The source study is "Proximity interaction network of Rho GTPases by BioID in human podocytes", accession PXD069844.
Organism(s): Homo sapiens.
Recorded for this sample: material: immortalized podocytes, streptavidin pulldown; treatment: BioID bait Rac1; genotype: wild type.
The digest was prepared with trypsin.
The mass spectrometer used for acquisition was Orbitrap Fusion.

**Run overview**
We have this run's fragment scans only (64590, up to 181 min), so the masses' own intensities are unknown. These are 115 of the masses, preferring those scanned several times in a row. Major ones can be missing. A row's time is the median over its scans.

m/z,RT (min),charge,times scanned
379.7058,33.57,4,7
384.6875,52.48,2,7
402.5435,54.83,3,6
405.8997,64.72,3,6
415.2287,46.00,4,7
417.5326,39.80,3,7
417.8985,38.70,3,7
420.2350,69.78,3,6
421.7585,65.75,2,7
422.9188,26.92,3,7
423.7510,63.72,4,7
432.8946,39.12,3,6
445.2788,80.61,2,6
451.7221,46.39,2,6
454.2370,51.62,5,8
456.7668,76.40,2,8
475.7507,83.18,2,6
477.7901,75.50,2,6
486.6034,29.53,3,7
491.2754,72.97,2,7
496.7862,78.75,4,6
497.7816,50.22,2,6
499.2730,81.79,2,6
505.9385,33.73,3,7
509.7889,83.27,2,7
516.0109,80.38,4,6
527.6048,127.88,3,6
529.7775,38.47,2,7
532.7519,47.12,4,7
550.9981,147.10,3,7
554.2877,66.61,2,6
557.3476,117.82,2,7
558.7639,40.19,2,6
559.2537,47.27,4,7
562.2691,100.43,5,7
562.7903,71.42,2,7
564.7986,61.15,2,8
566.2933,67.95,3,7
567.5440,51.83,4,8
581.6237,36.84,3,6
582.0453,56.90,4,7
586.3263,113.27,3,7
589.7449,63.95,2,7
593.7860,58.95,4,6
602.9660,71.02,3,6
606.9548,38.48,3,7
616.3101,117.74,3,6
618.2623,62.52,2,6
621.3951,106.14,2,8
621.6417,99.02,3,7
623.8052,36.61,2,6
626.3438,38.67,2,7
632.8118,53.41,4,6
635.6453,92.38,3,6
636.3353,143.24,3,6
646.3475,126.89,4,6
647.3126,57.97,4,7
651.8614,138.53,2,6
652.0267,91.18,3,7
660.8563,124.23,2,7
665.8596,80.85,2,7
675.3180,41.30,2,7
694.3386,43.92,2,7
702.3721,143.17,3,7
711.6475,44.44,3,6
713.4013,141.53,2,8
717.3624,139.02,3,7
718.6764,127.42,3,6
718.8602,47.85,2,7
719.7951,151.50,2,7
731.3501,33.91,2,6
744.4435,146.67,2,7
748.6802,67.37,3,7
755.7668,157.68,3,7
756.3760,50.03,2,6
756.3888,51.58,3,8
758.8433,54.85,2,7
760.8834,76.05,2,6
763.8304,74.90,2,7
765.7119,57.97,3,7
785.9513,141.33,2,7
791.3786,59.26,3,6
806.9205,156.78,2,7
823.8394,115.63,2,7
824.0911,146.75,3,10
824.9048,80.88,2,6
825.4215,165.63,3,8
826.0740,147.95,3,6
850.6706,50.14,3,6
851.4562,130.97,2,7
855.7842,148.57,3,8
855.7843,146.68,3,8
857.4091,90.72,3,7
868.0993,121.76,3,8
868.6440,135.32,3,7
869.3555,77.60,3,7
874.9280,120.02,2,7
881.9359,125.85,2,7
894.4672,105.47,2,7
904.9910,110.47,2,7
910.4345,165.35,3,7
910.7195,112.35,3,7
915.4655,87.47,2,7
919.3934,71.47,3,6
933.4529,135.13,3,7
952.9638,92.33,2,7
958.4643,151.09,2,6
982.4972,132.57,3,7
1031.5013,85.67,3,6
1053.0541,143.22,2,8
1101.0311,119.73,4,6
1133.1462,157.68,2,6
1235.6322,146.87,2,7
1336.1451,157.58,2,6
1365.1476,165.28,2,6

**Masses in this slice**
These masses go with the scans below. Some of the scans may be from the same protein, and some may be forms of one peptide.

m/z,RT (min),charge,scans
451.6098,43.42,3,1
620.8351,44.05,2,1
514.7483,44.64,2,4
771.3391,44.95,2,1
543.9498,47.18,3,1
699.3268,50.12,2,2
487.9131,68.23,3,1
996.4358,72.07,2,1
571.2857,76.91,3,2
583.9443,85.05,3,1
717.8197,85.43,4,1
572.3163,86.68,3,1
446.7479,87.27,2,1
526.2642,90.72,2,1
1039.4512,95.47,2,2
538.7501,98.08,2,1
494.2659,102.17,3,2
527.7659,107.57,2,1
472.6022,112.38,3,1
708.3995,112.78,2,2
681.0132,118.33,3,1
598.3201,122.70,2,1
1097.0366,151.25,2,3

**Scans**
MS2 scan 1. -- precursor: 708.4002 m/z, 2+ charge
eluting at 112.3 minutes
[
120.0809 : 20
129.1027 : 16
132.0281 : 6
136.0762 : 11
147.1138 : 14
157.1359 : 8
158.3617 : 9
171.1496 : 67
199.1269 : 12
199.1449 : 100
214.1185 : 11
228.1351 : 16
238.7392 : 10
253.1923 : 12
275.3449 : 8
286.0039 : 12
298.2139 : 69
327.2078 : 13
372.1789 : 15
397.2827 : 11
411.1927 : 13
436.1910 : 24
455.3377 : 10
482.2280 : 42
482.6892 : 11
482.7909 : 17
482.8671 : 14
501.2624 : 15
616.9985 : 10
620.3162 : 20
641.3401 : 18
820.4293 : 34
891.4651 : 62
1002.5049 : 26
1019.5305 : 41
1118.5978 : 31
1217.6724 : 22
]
Peptide candidates: {"VVVVQAISALC(cm)QK": "99%"}
Fragment annotation:
m/z 129.1027: y1-H2O+
m/z 147.1138: y1+
m/z 171.1496: a2+
m/z 199.1449: b2+
m/z 228.1351: internal VQ
m/z 298.2139: b3+
m/z 327.2078: internal VVQ
m/z 397.2827: b4+
m/z 436.1910: y3+
m/z 501.2624: y9-H2O++
m/z 620.3162: y5+
m/z 820.4293: y7+
m/z 891.4651: y8+
m/z 1002.5049: y9-NH3+
m/z 1019.5305: y9+
m/z 1118.5978: y10+
m/z 1217.6724: y11+

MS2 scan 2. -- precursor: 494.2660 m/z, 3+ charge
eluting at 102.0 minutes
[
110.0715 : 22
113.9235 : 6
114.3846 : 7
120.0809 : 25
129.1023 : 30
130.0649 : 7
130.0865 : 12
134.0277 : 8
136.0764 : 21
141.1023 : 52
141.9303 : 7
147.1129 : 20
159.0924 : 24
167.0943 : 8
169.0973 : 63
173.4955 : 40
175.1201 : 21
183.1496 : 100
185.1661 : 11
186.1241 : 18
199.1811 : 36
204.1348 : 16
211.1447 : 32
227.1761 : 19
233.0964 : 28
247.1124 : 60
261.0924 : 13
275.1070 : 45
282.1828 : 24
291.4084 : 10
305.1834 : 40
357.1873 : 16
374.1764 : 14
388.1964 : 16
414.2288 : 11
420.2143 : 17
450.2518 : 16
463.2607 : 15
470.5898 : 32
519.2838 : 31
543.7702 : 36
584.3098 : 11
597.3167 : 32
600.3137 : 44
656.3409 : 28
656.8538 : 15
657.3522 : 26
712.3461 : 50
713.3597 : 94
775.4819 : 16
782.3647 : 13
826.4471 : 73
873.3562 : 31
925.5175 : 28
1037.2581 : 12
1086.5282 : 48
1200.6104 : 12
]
Peptide candidates: {"APIIC(cm)VLGHVDTGK": "99%"}
Fragment annotation:
m/z 110.0715: immonium H
m/z 129.1023: y1-H2O+
m/z 130.0865: y1-NH3+
m/z 141.1023: a2+
m/z 147.1129: y1+
m/z 169.0973: b2+
m/z 183.1496: internal PI-CO
m/z 186.1241: y2-H2O+
m/z 199.1811: internal II-CO
m/z 204.1348: y2+
m/z 211.1447: internal PI
m/z 227.1761: internal II
m/z 233.0964: internal C(cm)V-CO
m/z 247.1124: internal IC(cm)-CO
m/z 261.0924: internal C(cm)V
m/z 275.1070: internal IC(cm)
m/z 282.1828: b3+
m/z 305.1834: y3+
m/z 357.1873: y7++
m/z 374.1764: internal IC(cm)V
m/z 420.2143: y4+
m/z 463.2607: y9++
m/z 470.5898: y13+++
m/z 519.2838: y5+
m/z 543.7702: y10++
m/z 600.3137: y11++
m/z 656.3409: y6+
m/z 656.8538: y12++
m/z 713.3597: y7+
m/z 826.4471: y8+
m/z 925.5175: y9+
m/z 1086.5282: y10+

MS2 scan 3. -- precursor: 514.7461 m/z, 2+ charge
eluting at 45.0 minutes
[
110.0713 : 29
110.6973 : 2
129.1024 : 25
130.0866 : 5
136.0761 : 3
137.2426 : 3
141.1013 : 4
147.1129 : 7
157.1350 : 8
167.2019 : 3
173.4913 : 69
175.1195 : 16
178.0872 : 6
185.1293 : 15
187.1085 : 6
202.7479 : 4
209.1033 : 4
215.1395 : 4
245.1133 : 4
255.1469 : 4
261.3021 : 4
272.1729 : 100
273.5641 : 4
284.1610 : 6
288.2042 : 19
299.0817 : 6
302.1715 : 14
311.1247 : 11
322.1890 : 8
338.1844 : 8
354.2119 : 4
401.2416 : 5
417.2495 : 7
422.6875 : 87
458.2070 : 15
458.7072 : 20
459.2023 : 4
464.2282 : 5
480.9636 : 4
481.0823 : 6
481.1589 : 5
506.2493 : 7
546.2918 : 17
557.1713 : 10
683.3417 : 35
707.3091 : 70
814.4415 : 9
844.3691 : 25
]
Peptide candidates: {"LAHC(cm)EELR": "99%"}
Fragment annotation:
m/z 110.0713: immonium H
m/z 157.1350: a2+
m/z 175.1195: y1+
m/z 185.1293: b2+
m/z 209.1033: internal AH
m/z 288.2042: y2+
m/z 299.0817: internal HC(cm)
m/z 322.1890: b3+
m/z 417.2495: y3+
m/z 422.6875: y6++
m/z 458.2070: y7++
m/z 546.2918: y4+
m/z 557.1713: internal HC(cm)EE
m/z 707.3091: y5+
m/z 844.3691: y6+

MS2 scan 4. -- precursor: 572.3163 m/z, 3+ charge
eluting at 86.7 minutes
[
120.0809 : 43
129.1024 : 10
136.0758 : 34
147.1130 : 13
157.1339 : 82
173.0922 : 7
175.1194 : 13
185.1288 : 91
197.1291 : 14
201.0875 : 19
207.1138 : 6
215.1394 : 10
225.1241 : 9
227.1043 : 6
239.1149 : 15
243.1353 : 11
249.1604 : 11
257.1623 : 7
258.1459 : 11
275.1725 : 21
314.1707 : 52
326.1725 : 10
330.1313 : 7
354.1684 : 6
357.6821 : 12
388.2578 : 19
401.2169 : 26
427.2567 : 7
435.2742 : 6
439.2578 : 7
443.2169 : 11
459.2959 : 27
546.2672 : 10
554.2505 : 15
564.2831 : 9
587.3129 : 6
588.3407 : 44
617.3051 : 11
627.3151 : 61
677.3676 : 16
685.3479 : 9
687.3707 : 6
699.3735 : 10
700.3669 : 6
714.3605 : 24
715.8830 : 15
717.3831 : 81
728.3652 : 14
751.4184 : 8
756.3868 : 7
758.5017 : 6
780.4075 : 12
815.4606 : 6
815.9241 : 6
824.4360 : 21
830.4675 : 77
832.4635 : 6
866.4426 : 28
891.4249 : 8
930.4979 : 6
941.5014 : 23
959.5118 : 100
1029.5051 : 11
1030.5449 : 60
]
Peptide candidates: {"ALLHPLLQDPAEQNR": "35%"}
Fragment annotation:
m/z 157.1339: a2+
m/z 175.1194: y1+
m/z 185.1288: b2+
m/z 357.6821: y6++
m/z 435.2742: b4+
m/z 546.2672: y4+
m/z 617.3051: y5+
m/z 700.3669: y12-H2O++
m/z 714.3605: y6+
m/z 758.5017: b7+

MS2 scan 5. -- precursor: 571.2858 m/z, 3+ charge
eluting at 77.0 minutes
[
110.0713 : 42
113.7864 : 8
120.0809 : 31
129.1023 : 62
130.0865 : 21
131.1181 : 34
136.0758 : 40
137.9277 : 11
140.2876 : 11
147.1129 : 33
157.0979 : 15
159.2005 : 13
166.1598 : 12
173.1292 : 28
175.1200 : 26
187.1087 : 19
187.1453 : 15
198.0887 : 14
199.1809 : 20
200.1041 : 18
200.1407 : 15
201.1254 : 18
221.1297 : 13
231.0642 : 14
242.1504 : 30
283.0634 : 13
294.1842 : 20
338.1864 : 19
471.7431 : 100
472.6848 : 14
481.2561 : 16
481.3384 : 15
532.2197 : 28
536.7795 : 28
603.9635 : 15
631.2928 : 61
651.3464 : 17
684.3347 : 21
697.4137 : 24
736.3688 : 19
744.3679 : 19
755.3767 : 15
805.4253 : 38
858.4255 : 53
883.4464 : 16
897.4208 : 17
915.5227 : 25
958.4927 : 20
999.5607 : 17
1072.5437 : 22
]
Peptide candidates: {"LQAQQDAVNIVC(cm)HSK": "99%"}
Fragment annotation:
m/z 110.0713: immonium H
m/z 129.1023: y1-H2O+
m/z 130.0865: y1-NH3+
m/z 147.1129: y1+
m/z 242.1504: b2+
m/z 532.2197: y4+
m/z 631.2928: y5+
m/z 684.3347: b6+
m/z 744.3679: y6+
m/z 755.3767: b7+
m/z 858.4255: y7+

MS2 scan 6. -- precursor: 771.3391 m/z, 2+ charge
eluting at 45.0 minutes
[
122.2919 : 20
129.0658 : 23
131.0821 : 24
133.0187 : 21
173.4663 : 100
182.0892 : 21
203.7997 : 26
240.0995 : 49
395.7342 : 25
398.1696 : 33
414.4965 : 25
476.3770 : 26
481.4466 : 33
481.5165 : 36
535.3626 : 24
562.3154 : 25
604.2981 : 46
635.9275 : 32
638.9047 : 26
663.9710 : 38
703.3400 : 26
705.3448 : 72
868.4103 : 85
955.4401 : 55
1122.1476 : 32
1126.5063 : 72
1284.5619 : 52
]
Peptide candidates: {"EQGTGNSYTDTSGPK": "90%"}
Fragment annotation:
m/z 240.0995: b2-H2O+
m/z 398.1696: b4-H2O+
m/z 604.2981: y6+
m/z 705.3448: y7+
m/z 868.4103: y8+
m/z 955.4401: y9+
m/z 1126.5063: y11+

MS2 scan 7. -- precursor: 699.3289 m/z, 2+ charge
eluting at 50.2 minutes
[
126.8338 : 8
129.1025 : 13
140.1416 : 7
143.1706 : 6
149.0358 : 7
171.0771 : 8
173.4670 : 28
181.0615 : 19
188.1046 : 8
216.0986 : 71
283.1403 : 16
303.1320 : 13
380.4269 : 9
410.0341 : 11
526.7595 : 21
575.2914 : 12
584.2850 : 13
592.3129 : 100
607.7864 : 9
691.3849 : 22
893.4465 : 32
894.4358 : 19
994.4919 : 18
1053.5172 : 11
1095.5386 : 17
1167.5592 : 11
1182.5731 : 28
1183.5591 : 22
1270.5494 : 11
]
Peptide candidates: {"SQSTTSDVPANYK": "99%"}
Fragment annotation:
m/z 129.1025: y1-H2O+
m/z 188.1046: a2+
m/z 216.0986: b2+
m/z 283.1403: internal PAN
m/z 303.1320: b3+
m/z 575.2914: y5-NH3+
m/z 592.3129: y5+
m/z 691.3849: y6+
m/z 893.4465: y8+
m/z 994.4919: y9+
m/z 1095.5386: y10+
m/z 1182.5731: y11+

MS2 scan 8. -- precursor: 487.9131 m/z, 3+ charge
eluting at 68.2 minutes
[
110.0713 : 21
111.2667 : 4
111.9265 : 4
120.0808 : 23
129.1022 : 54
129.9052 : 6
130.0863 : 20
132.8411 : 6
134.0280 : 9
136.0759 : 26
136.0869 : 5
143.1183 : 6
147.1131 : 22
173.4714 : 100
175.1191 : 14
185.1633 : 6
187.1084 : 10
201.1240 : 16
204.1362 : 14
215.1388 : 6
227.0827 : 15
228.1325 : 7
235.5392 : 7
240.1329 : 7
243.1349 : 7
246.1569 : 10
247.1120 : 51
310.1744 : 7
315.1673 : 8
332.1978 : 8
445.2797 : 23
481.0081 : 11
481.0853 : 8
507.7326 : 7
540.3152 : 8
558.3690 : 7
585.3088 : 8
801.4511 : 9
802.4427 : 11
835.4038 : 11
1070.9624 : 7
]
Peptide candidates: {"C(cm)LEEKNEILQGK": "99%"}
Fragment annotation:
m/z 129.1022: y1-H2O+
m/z 130.0863: y1-NH3+
m/z 134.0280: a1+
m/z 147.1131: y1+
m/z 187.1084: y2-NH3+
m/z 204.1362: y2+
m/z 247.1120: a2+
m/z 315.1673: y3-NH3+
m/z 332.1978: y3+
m/z 445.2797: y4+
m/z 558.3690: y5+
m/z 585.3088: y10-H2O++
m/z 801.4511: y7+

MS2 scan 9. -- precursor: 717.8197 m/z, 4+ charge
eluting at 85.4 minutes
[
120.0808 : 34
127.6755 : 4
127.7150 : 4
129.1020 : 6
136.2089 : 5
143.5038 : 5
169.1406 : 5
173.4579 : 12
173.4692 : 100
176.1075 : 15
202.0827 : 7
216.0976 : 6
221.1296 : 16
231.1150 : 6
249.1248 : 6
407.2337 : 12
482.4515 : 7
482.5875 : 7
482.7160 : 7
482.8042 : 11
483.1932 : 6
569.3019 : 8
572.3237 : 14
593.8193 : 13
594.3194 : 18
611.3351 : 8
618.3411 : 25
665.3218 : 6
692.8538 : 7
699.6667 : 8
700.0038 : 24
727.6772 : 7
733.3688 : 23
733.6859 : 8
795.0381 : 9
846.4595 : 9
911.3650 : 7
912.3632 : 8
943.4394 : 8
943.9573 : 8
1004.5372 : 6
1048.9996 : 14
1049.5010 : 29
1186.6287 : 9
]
Peptide candidates: unknown

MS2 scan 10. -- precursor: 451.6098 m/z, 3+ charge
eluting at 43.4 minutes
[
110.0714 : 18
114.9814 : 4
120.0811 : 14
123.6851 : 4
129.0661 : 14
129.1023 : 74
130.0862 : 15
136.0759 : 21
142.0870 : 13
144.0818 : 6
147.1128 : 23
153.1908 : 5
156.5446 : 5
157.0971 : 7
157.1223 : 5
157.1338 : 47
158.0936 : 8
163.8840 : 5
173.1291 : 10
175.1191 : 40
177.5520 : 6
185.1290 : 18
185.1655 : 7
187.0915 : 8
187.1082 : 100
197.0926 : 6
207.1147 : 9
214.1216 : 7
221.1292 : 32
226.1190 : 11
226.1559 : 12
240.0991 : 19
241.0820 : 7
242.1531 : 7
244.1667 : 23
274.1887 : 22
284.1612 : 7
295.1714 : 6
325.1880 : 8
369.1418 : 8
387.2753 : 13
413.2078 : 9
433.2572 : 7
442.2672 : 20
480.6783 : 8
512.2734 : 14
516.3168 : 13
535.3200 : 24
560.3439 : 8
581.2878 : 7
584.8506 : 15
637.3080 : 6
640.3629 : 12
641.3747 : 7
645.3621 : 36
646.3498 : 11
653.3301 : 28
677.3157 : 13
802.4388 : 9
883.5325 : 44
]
Peptide candidates: {"ALVELNGVSLIPK": "90%"}
Fragment annotation:
m/z 129.1023: y1-H2O+
m/z 130.0862: y1-NH3+
m/z 147.1128: y1+
m/z 157.1338: a2+
m/z 185.1290: b2+
m/z 226.1559: y2-H2O+
m/z 244.1667: y2+
m/z 535.3200: y10++
m/z 584.8506: y11++
m/z 640.3629: b6+

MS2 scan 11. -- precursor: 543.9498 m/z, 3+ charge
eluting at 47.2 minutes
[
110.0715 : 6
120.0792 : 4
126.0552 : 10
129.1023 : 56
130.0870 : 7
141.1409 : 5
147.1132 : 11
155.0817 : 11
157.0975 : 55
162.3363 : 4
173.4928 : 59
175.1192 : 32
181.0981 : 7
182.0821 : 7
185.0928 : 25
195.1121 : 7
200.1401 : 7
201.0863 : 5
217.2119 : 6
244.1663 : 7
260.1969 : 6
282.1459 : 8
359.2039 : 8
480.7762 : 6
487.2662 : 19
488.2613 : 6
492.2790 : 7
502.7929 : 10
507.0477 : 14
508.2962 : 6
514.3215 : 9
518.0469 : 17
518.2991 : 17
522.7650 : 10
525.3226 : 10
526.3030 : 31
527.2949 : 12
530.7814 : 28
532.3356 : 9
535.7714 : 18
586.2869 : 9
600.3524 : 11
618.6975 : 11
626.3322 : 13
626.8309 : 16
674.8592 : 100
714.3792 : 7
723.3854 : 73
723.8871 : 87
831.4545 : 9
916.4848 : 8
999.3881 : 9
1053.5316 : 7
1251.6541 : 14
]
Peptide candidates: {"SPPPPTHSTQLGAPSR": "99%"}
Fragment annotation:
m/z 110.0715: immonium H
m/z 157.0975: a2+
m/z 175.1192: y1+
m/z 185.0928: b2+
m/z 195.1121: internal PP
m/z 282.1459: b3+
m/z 359.2039: y3+
m/z 487.2662: y5+
m/z 600.3524: y6+
m/z 626.3322: y12++
m/z 626.8309: y12++ iso1
m/z 674.8592: y13++
m/z 714.3792: y14-H2O++
m/z 723.3854: y14++
m/z 723.8871: y14++ iso1
m/z 916.4848: y9+
m/z 1053.5316: y10+
m/z 1251.6541: y12+

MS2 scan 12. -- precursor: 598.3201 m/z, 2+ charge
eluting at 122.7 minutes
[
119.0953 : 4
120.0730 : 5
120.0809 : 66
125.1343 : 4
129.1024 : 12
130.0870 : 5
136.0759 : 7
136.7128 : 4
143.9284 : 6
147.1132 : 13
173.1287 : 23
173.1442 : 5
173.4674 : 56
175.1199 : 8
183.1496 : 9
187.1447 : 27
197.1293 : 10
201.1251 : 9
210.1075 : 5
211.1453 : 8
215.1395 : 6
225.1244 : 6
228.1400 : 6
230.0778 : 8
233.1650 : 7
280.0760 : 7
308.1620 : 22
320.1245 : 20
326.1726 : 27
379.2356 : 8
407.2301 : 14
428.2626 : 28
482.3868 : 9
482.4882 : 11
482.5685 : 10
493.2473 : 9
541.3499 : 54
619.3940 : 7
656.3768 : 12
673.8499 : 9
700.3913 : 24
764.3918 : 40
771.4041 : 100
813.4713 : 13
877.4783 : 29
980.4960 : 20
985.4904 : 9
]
Peptide candidates: unknown

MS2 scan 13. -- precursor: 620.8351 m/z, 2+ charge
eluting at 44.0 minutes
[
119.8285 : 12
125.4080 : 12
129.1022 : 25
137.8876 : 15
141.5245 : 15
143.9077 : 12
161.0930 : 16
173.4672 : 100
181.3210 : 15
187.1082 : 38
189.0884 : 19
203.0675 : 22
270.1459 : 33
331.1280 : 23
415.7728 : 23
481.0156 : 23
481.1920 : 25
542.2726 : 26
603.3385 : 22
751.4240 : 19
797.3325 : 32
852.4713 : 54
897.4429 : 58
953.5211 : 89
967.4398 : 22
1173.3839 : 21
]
Peptide candidates: {"STVTTTTTTVTK": "90%"}
Fragment annotation:
m/z 129.1022: y1-H2O+
m/z 161.0930: a2+
m/z 189.0884: b2+
m/z 270.1459: b3-H2O+
m/z 751.4240: y7+
m/z 852.4713: y8+
m/z 953.5211: y9+

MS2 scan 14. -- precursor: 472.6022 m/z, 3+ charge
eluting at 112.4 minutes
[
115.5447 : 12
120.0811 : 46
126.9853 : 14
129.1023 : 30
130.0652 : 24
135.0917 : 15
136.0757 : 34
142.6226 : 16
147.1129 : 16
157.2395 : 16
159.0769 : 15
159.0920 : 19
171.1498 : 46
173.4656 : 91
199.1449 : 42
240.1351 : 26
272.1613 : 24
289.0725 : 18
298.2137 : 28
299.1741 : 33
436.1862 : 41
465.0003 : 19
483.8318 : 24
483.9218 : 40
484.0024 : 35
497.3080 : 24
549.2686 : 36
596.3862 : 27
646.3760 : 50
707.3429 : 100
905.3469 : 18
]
The same neutral mass as scan 1, at another charge and at about the same time. Shared peaks include scan 1's b2+, b3+, y1+ and y3+.
Peptide candidates: {"VVVVQAISALC(cm)QK": "99%"}
Fragment annotation:
m/z 129.1023: y1-H2O+
m/z 147.1129: y1+
m/z 171.1498: a2+
m/z 199.1449: b2+
m/z 272.1613: internal AIS
m/z 298.2137: b3+
m/z 299.1741: internal VQA
m/z 436.1862: y3+
m/z 549.2686: y4+
m/z 596.3862: b6+
m/z 707.3429: y6+

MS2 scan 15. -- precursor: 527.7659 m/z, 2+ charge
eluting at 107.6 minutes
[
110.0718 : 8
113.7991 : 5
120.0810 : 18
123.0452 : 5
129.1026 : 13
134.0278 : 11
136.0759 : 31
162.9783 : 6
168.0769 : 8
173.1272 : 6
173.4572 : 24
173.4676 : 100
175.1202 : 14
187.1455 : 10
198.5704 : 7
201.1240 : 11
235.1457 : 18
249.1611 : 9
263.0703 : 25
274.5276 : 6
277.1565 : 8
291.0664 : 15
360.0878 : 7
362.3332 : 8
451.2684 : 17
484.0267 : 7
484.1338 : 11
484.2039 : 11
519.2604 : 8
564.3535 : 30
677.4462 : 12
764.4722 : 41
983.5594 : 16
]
Peptide candidates: {"C(cm)ESLLYLR": "99%"}
Fragment annotation:
m/z 134.0278: a1+
m/z 136.0759: immonium Y
m/z 175.1202: y1+
m/z 201.1240: internal SL
m/z 249.1611: internal LY-CO
m/z 263.0703: a2+
m/z 277.1565: internal LY
m/z 291.0664: b2+
m/z 360.0878: b3-H2O+
m/z 451.2684: y3+
m/z 519.2604: precursor-NH3++
m/z 564.3535: y4+
m/z 764.4722: y6+

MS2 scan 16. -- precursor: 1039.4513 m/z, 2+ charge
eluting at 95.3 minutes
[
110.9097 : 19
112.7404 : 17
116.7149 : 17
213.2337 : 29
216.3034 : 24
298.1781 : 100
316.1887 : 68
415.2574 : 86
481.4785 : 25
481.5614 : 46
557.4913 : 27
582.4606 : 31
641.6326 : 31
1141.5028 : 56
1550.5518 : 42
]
Peptide candidates: {"TTIVIC(cm)C(cm)SPSSYNESETK": "60%"}
Fragment annotation:
m/z 298.1781: b3-H2O+
m/z 316.1887: b3+
m/z 415.2574: b4+
m/z 1141.5028: y10+
m/z 1550.5518: y13+

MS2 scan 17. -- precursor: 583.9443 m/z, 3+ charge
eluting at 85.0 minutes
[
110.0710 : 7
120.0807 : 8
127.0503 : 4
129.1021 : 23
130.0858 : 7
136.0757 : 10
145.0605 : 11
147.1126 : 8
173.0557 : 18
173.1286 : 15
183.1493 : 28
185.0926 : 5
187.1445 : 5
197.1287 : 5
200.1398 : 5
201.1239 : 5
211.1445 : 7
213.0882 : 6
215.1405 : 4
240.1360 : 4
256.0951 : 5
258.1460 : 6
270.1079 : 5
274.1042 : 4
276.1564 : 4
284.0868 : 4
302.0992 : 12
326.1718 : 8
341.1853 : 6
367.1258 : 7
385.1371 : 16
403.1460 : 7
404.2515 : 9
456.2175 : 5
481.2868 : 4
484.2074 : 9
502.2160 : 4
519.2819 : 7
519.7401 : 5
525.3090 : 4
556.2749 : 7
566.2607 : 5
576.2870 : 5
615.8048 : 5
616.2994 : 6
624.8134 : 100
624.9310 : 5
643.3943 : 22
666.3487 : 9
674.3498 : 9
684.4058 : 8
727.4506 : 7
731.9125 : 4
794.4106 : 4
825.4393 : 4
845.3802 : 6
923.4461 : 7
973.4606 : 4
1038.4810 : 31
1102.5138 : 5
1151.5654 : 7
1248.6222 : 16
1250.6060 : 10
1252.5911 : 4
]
Peptide candidates: {"N(deam)GETVPIDEQFDKEK": "98%"}
Fragment annotation:
m/z 120.0807: immonium F
m/z 129.1021: y1-H2O+
m/z 130.0858: y1-NH3+
m/z 145.0605: a2+
m/z 147.1126: y1+
m/z 173.0557: b2+
m/z 173.1286: internal TV-CO
m/z 183.1493: internal PI-CO
m/z 197.1287: internal VP
m/z 201.1239: internal TV
m/z 211.1445: internal PI
m/z 258.1460: y2-H2O+
m/z 274.1042: a3+
m/z 276.1564: y2+
m/z 284.0868: b3-H2O+
m/z 302.0992: b3+
m/z 326.1718: internal PID
m/z 385.1371: b4-H2O+
m/z 403.1460: b4+
m/z 404.2515: y3+
m/z 484.2074: b5-H2O+
m/z 502.2160: b5+
m/z 519.2819: y4+
m/z 519.7401: y8++
m/z 576.2870: y9++
m/z 615.8048: y10-H2O++
m/z 616.2994: y10-NH3++
m/z 624.8134: y10++
m/z 666.3487: y5+
m/z 674.3498: y11++
m/z 794.4106: y6+
m/z 923.4461: y7+
m/z 1038.4810: y8+
m/z 1151.5654: y9+
m/z 1248.6222: y10+

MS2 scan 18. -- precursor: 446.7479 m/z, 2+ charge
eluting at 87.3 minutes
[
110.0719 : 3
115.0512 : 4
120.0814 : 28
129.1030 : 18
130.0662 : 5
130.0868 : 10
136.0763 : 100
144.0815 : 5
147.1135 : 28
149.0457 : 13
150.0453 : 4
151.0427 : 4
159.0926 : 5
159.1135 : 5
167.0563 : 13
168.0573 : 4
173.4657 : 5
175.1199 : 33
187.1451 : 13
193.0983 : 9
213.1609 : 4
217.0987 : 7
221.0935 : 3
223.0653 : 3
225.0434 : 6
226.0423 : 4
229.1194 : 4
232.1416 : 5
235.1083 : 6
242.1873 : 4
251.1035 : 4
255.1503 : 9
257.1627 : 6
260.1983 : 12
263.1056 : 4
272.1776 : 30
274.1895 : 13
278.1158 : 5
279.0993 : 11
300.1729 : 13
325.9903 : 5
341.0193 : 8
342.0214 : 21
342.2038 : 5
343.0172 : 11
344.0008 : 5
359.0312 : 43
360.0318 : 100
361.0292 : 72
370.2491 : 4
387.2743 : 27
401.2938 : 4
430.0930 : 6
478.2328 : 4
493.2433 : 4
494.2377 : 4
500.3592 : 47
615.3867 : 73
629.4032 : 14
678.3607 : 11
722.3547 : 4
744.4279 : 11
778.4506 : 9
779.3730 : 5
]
Peptide candidates: {"GGYDLLVR": "99%"}
Fragment annotation:
m/z 115.0512: b2+
m/z 136.0763: immonium Y
m/z 175.1199: y1+
m/z 257.1627: y2-NH3+
m/z 274.1895: y2+
m/z 278.1158: b3+
m/z 342.2038: internal DLL
m/z 370.2491: y3-NH3+
m/z 387.2743: y3+
m/z 500.3592: y4+
m/z 615.3867: y5+
m/z 778.4506: y6+

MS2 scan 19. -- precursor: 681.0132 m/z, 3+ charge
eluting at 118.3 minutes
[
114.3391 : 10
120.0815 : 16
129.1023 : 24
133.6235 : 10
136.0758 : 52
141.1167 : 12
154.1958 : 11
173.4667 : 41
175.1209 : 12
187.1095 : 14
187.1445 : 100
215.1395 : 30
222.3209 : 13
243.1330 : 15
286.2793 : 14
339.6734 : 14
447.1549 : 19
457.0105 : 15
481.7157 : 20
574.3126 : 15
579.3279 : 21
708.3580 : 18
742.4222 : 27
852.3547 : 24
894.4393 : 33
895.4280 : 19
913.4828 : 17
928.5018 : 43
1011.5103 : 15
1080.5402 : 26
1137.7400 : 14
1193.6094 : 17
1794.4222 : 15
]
Peptide candidates: {"TIAQDYGVLK(cm)ADEGISFR": "40%"}
Fragment annotation:
m/z 120.0815: immonium F
m/z 136.0758: immonium Y
m/z 175.1209: y1+
m/z 187.1445: a2+
m/z 215.1395: b2+
m/z 574.3126: b10++
m/z 579.3279: y5+
m/z 708.3580: y6+
m/z 894.4393: y8+
m/z 1080.5402: y9+
m/z 1193.6094: y10+

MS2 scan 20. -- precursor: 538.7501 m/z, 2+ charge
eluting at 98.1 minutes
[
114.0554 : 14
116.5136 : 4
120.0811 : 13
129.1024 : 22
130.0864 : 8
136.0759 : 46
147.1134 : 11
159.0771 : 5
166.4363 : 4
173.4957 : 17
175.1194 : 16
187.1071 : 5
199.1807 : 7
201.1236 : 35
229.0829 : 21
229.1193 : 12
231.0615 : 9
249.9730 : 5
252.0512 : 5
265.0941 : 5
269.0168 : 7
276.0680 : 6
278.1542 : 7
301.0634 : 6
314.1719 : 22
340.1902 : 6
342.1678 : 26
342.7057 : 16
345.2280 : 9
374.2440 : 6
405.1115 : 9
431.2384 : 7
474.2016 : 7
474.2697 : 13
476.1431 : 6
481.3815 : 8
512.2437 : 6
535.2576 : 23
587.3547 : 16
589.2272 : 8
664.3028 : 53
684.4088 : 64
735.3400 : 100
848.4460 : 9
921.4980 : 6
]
Peptide candidates: {"(ac)-ADLAEC(cm)NIK": "99%"}
Fragment annotation:
m/z 114.0554: b1+
m/z 129.1024: y1-H2O+
m/z 130.0864: y1-NH3+
m/z 147.1134: y1+
m/z 201.1236: internal DL-CO
m/z 229.0829: b2+
m/z 229.1193: internal DL
m/z 276.0680: internal C(cm)N
m/z 314.1719: a3+
m/z 342.1678: b3+
m/z 374.2440: y3+
m/z 405.1115: internal EC(cm)N
m/z 535.2576: y4+
m/z 664.3028: y5+
m/z 735.3400: y6+

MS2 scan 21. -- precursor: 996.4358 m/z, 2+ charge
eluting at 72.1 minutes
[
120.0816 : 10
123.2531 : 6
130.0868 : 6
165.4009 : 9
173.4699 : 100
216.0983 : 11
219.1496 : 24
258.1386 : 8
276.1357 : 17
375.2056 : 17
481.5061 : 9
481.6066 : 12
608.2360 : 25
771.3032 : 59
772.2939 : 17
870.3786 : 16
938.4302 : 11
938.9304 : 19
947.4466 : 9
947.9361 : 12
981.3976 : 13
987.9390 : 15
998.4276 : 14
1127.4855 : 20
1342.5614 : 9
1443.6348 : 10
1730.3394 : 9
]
Peptide candidates: {"VFQSSTSQEQVYNDC(cm)AK": "90%"}
Fragment annotation:
m/z 120.0816: immonium F
m/z 130.0868: y1-NH3+
m/z 216.0983: internal QS
m/z 219.1496: a2+
m/z 276.1357: internal FQ
m/z 375.2056: b3+
m/z 608.2360: y5+
m/z 771.3032: y6+
m/z 870.3786: y7+
m/z 981.3976: y8-NH3+
m/z 987.9390: precursor-NH3++
m/z 998.4276: y8+
m/z 1127.4855: y9+
m/z 1342.5614: y11+
m/z 1443.6348: y12+

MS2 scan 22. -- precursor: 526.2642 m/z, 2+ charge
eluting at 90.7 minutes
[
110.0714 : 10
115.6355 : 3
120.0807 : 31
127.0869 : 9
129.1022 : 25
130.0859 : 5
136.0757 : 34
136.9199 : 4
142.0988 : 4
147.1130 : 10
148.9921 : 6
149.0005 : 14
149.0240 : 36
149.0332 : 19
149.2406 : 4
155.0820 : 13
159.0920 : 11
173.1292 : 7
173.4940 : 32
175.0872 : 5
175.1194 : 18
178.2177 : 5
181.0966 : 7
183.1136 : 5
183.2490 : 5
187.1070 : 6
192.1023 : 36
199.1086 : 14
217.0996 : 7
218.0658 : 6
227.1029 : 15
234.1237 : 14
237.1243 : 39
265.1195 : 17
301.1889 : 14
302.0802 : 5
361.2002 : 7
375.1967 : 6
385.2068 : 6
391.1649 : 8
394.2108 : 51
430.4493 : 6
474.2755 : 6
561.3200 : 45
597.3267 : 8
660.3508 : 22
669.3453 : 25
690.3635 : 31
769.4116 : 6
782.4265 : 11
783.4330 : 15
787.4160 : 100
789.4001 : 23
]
Peptide candidates: {"YTPESLWR": "99%"}
Fragment annotation:
m/z 136.0757: immonium Y
m/z 159.0920: immonium W
m/z 175.1194: y1+
m/z 181.0966: internal TP-H2O
m/z 199.1086: internal TP
m/z 227.1029: internal PE
m/z 237.1243: a2+
m/z 265.1195: b2+
m/z 361.2002: y2+
m/z 385.2068: y6-H2O++
m/z 394.2108: y6++
m/z 561.3200: y4+
m/z 690.3635: y5+
m/z 769.4116: y6-H2O+
m/z 787.4160: y6+

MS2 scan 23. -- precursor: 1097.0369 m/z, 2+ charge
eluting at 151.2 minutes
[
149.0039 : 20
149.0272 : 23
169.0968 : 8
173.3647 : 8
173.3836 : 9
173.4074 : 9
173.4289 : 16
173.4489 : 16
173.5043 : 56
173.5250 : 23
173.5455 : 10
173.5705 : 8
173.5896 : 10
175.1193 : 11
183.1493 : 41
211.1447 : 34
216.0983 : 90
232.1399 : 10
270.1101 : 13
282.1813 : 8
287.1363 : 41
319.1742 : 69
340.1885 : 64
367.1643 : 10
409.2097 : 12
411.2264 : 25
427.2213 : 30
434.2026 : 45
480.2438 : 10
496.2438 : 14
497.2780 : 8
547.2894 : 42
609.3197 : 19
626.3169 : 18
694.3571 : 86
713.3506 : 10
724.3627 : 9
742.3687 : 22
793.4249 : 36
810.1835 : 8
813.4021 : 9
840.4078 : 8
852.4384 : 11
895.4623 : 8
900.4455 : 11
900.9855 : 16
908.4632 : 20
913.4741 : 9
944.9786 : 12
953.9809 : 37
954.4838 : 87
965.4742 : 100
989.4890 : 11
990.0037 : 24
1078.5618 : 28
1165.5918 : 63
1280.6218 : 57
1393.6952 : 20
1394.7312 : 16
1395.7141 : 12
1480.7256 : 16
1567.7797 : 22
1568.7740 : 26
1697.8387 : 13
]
Peptide candidates: {"SQAPLESSLDSLGDVFLDSGR": "99%"}
Fragment annotation:
m/z 169.0968: internal AP
m/z 175.1193: y1+
m/z 183.1493: internal PL-CO
m/z 211.1447: internal PL
m/z 216.0983: b2+
m/z 232.1399: y2+
m/z 270.1101: b3-NH3+
m/z 282.1813: internal APL
m/z 287.1363: b3+
m/z 319.1742: y3+
m/z 340.1885: internal PLE
m/z 367.1643: b4-NH3+
m/z 411.2264: internal APLE
m/z 427.2213: internal PLES
m/z 434.2026: y4+
m/z 480.2438: b5-NH3+
m/z 497.2780: b5+
m/z 547.2894: y5+
m/z 626.3169: b6+
m/z 694.3571: y6+
m/z 713.3506: b7+
m/z 793.4249: y7+
m/z 840.4078: y16-NH3++
m/z 895.4623: b9-H2O+
m/z 908.4632: y8+
m/z 913.4741: b9+
m/z 944.9786: y18-H2O++
m/z 953.9809: y18++
m/z 965.4742: y9+
m/z 989.4890: y19++
m/z 1078.5618: y10+
m/z 1165.5918: y11+
m/z 1280.6218: y12+
m/z 1393.6952: y13+
m/z 1480.7256: y14+
m/z 1567.7797: y15+
m/z 1568.7740: y15+ iso1

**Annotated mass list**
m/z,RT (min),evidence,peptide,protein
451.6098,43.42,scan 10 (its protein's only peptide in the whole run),ALVELNGVSLIPK,GTF2IRD1 (rests on one peptide)
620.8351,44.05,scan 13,STVTTTTTTVTK,BPTF
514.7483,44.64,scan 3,LAHC(cm)EELR,EIF5B
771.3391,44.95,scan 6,EQGTGNSYTDTSGPK,AFF4
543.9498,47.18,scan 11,SPPPPTHSTQLGAPSR,MEF2D
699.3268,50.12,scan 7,SQSTTSDVPANYK,TBC1D22B
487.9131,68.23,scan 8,C(cm)LEEKNEILQGK,NUMA1
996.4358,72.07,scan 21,VFQSSTSQEQVYNDC(cm)AK,KIF5B
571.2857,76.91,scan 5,LQAQQDAVNIVC(cm)HSK,PSMD4
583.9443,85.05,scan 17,N(deam)GETVPIDEQFDKEK,KIF5B
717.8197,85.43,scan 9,unknown,-
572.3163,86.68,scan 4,ALLHPLLQDPAEQNR (only a guess),-
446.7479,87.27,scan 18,GGYDLLVR,COPG2
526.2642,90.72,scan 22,YTPESLWR,SLFN11
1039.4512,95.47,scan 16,TTIVIC(cm)C(cm)SPSSYNESETK (uncertain),"KIF5B, if the peptide is right"
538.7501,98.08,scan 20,(ac)-ADLAEC(cm)NIK,KIF5B
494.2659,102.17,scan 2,APIIC(cm)VLGHVDTGK,EIF5B
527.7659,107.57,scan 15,C(cm)ESLLYLR,AFF4
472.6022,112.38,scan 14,VVVVQAISALC(cm)QK,COPG2 (or a close relative)
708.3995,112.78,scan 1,VVVVQAISALC(cm)QK,COPG2 (or a close relative)
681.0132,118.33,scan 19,TIAQDYGVLK(cm)ADEGISFR (only a guess),"PRDX1, if the peptide is right"
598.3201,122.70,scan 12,unknown,-
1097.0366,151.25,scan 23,SQAPLESSLDSLGDVFLDSGR,NUMA1

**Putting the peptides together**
- Scans 1, 14 and 18: 2 peptides of Coatomer subunit gamma-2 (COPG2, Q9UBF2). These scans cover residues 377-389 and 833-840 of its 871 residues. 1 of the peptides could also come from a close relative.
- Scans 2 and 3: 2 peptides of Eukaryotic translation initiation factor 5B (EIF5B, O60841). These scans cover residues 631-644 and 850-857 of its 1220 residues.
- Scans 6 and 15: 2 peptides of AF4/FMR2 family member 4 (AFF4, Q9UHB7). These scans cover residues 508-522 and 1005-1012 of its 1163 residues.
- Scans 8 and 23: 2 peptides of Nuclear mitotic apparatus protein 1 (NUMA1, Q14980). These scans cover residues 375-386 and 1782-1802 of its 2115 residues.
- Scans 17, 20 and 21: 3 peptides of Kinesin-1 heavy chain (KIF5B, P33176). These scans cover residues 2-10, 51-67 and 370-384 of its 963 residues. Scan 16 may belong here too.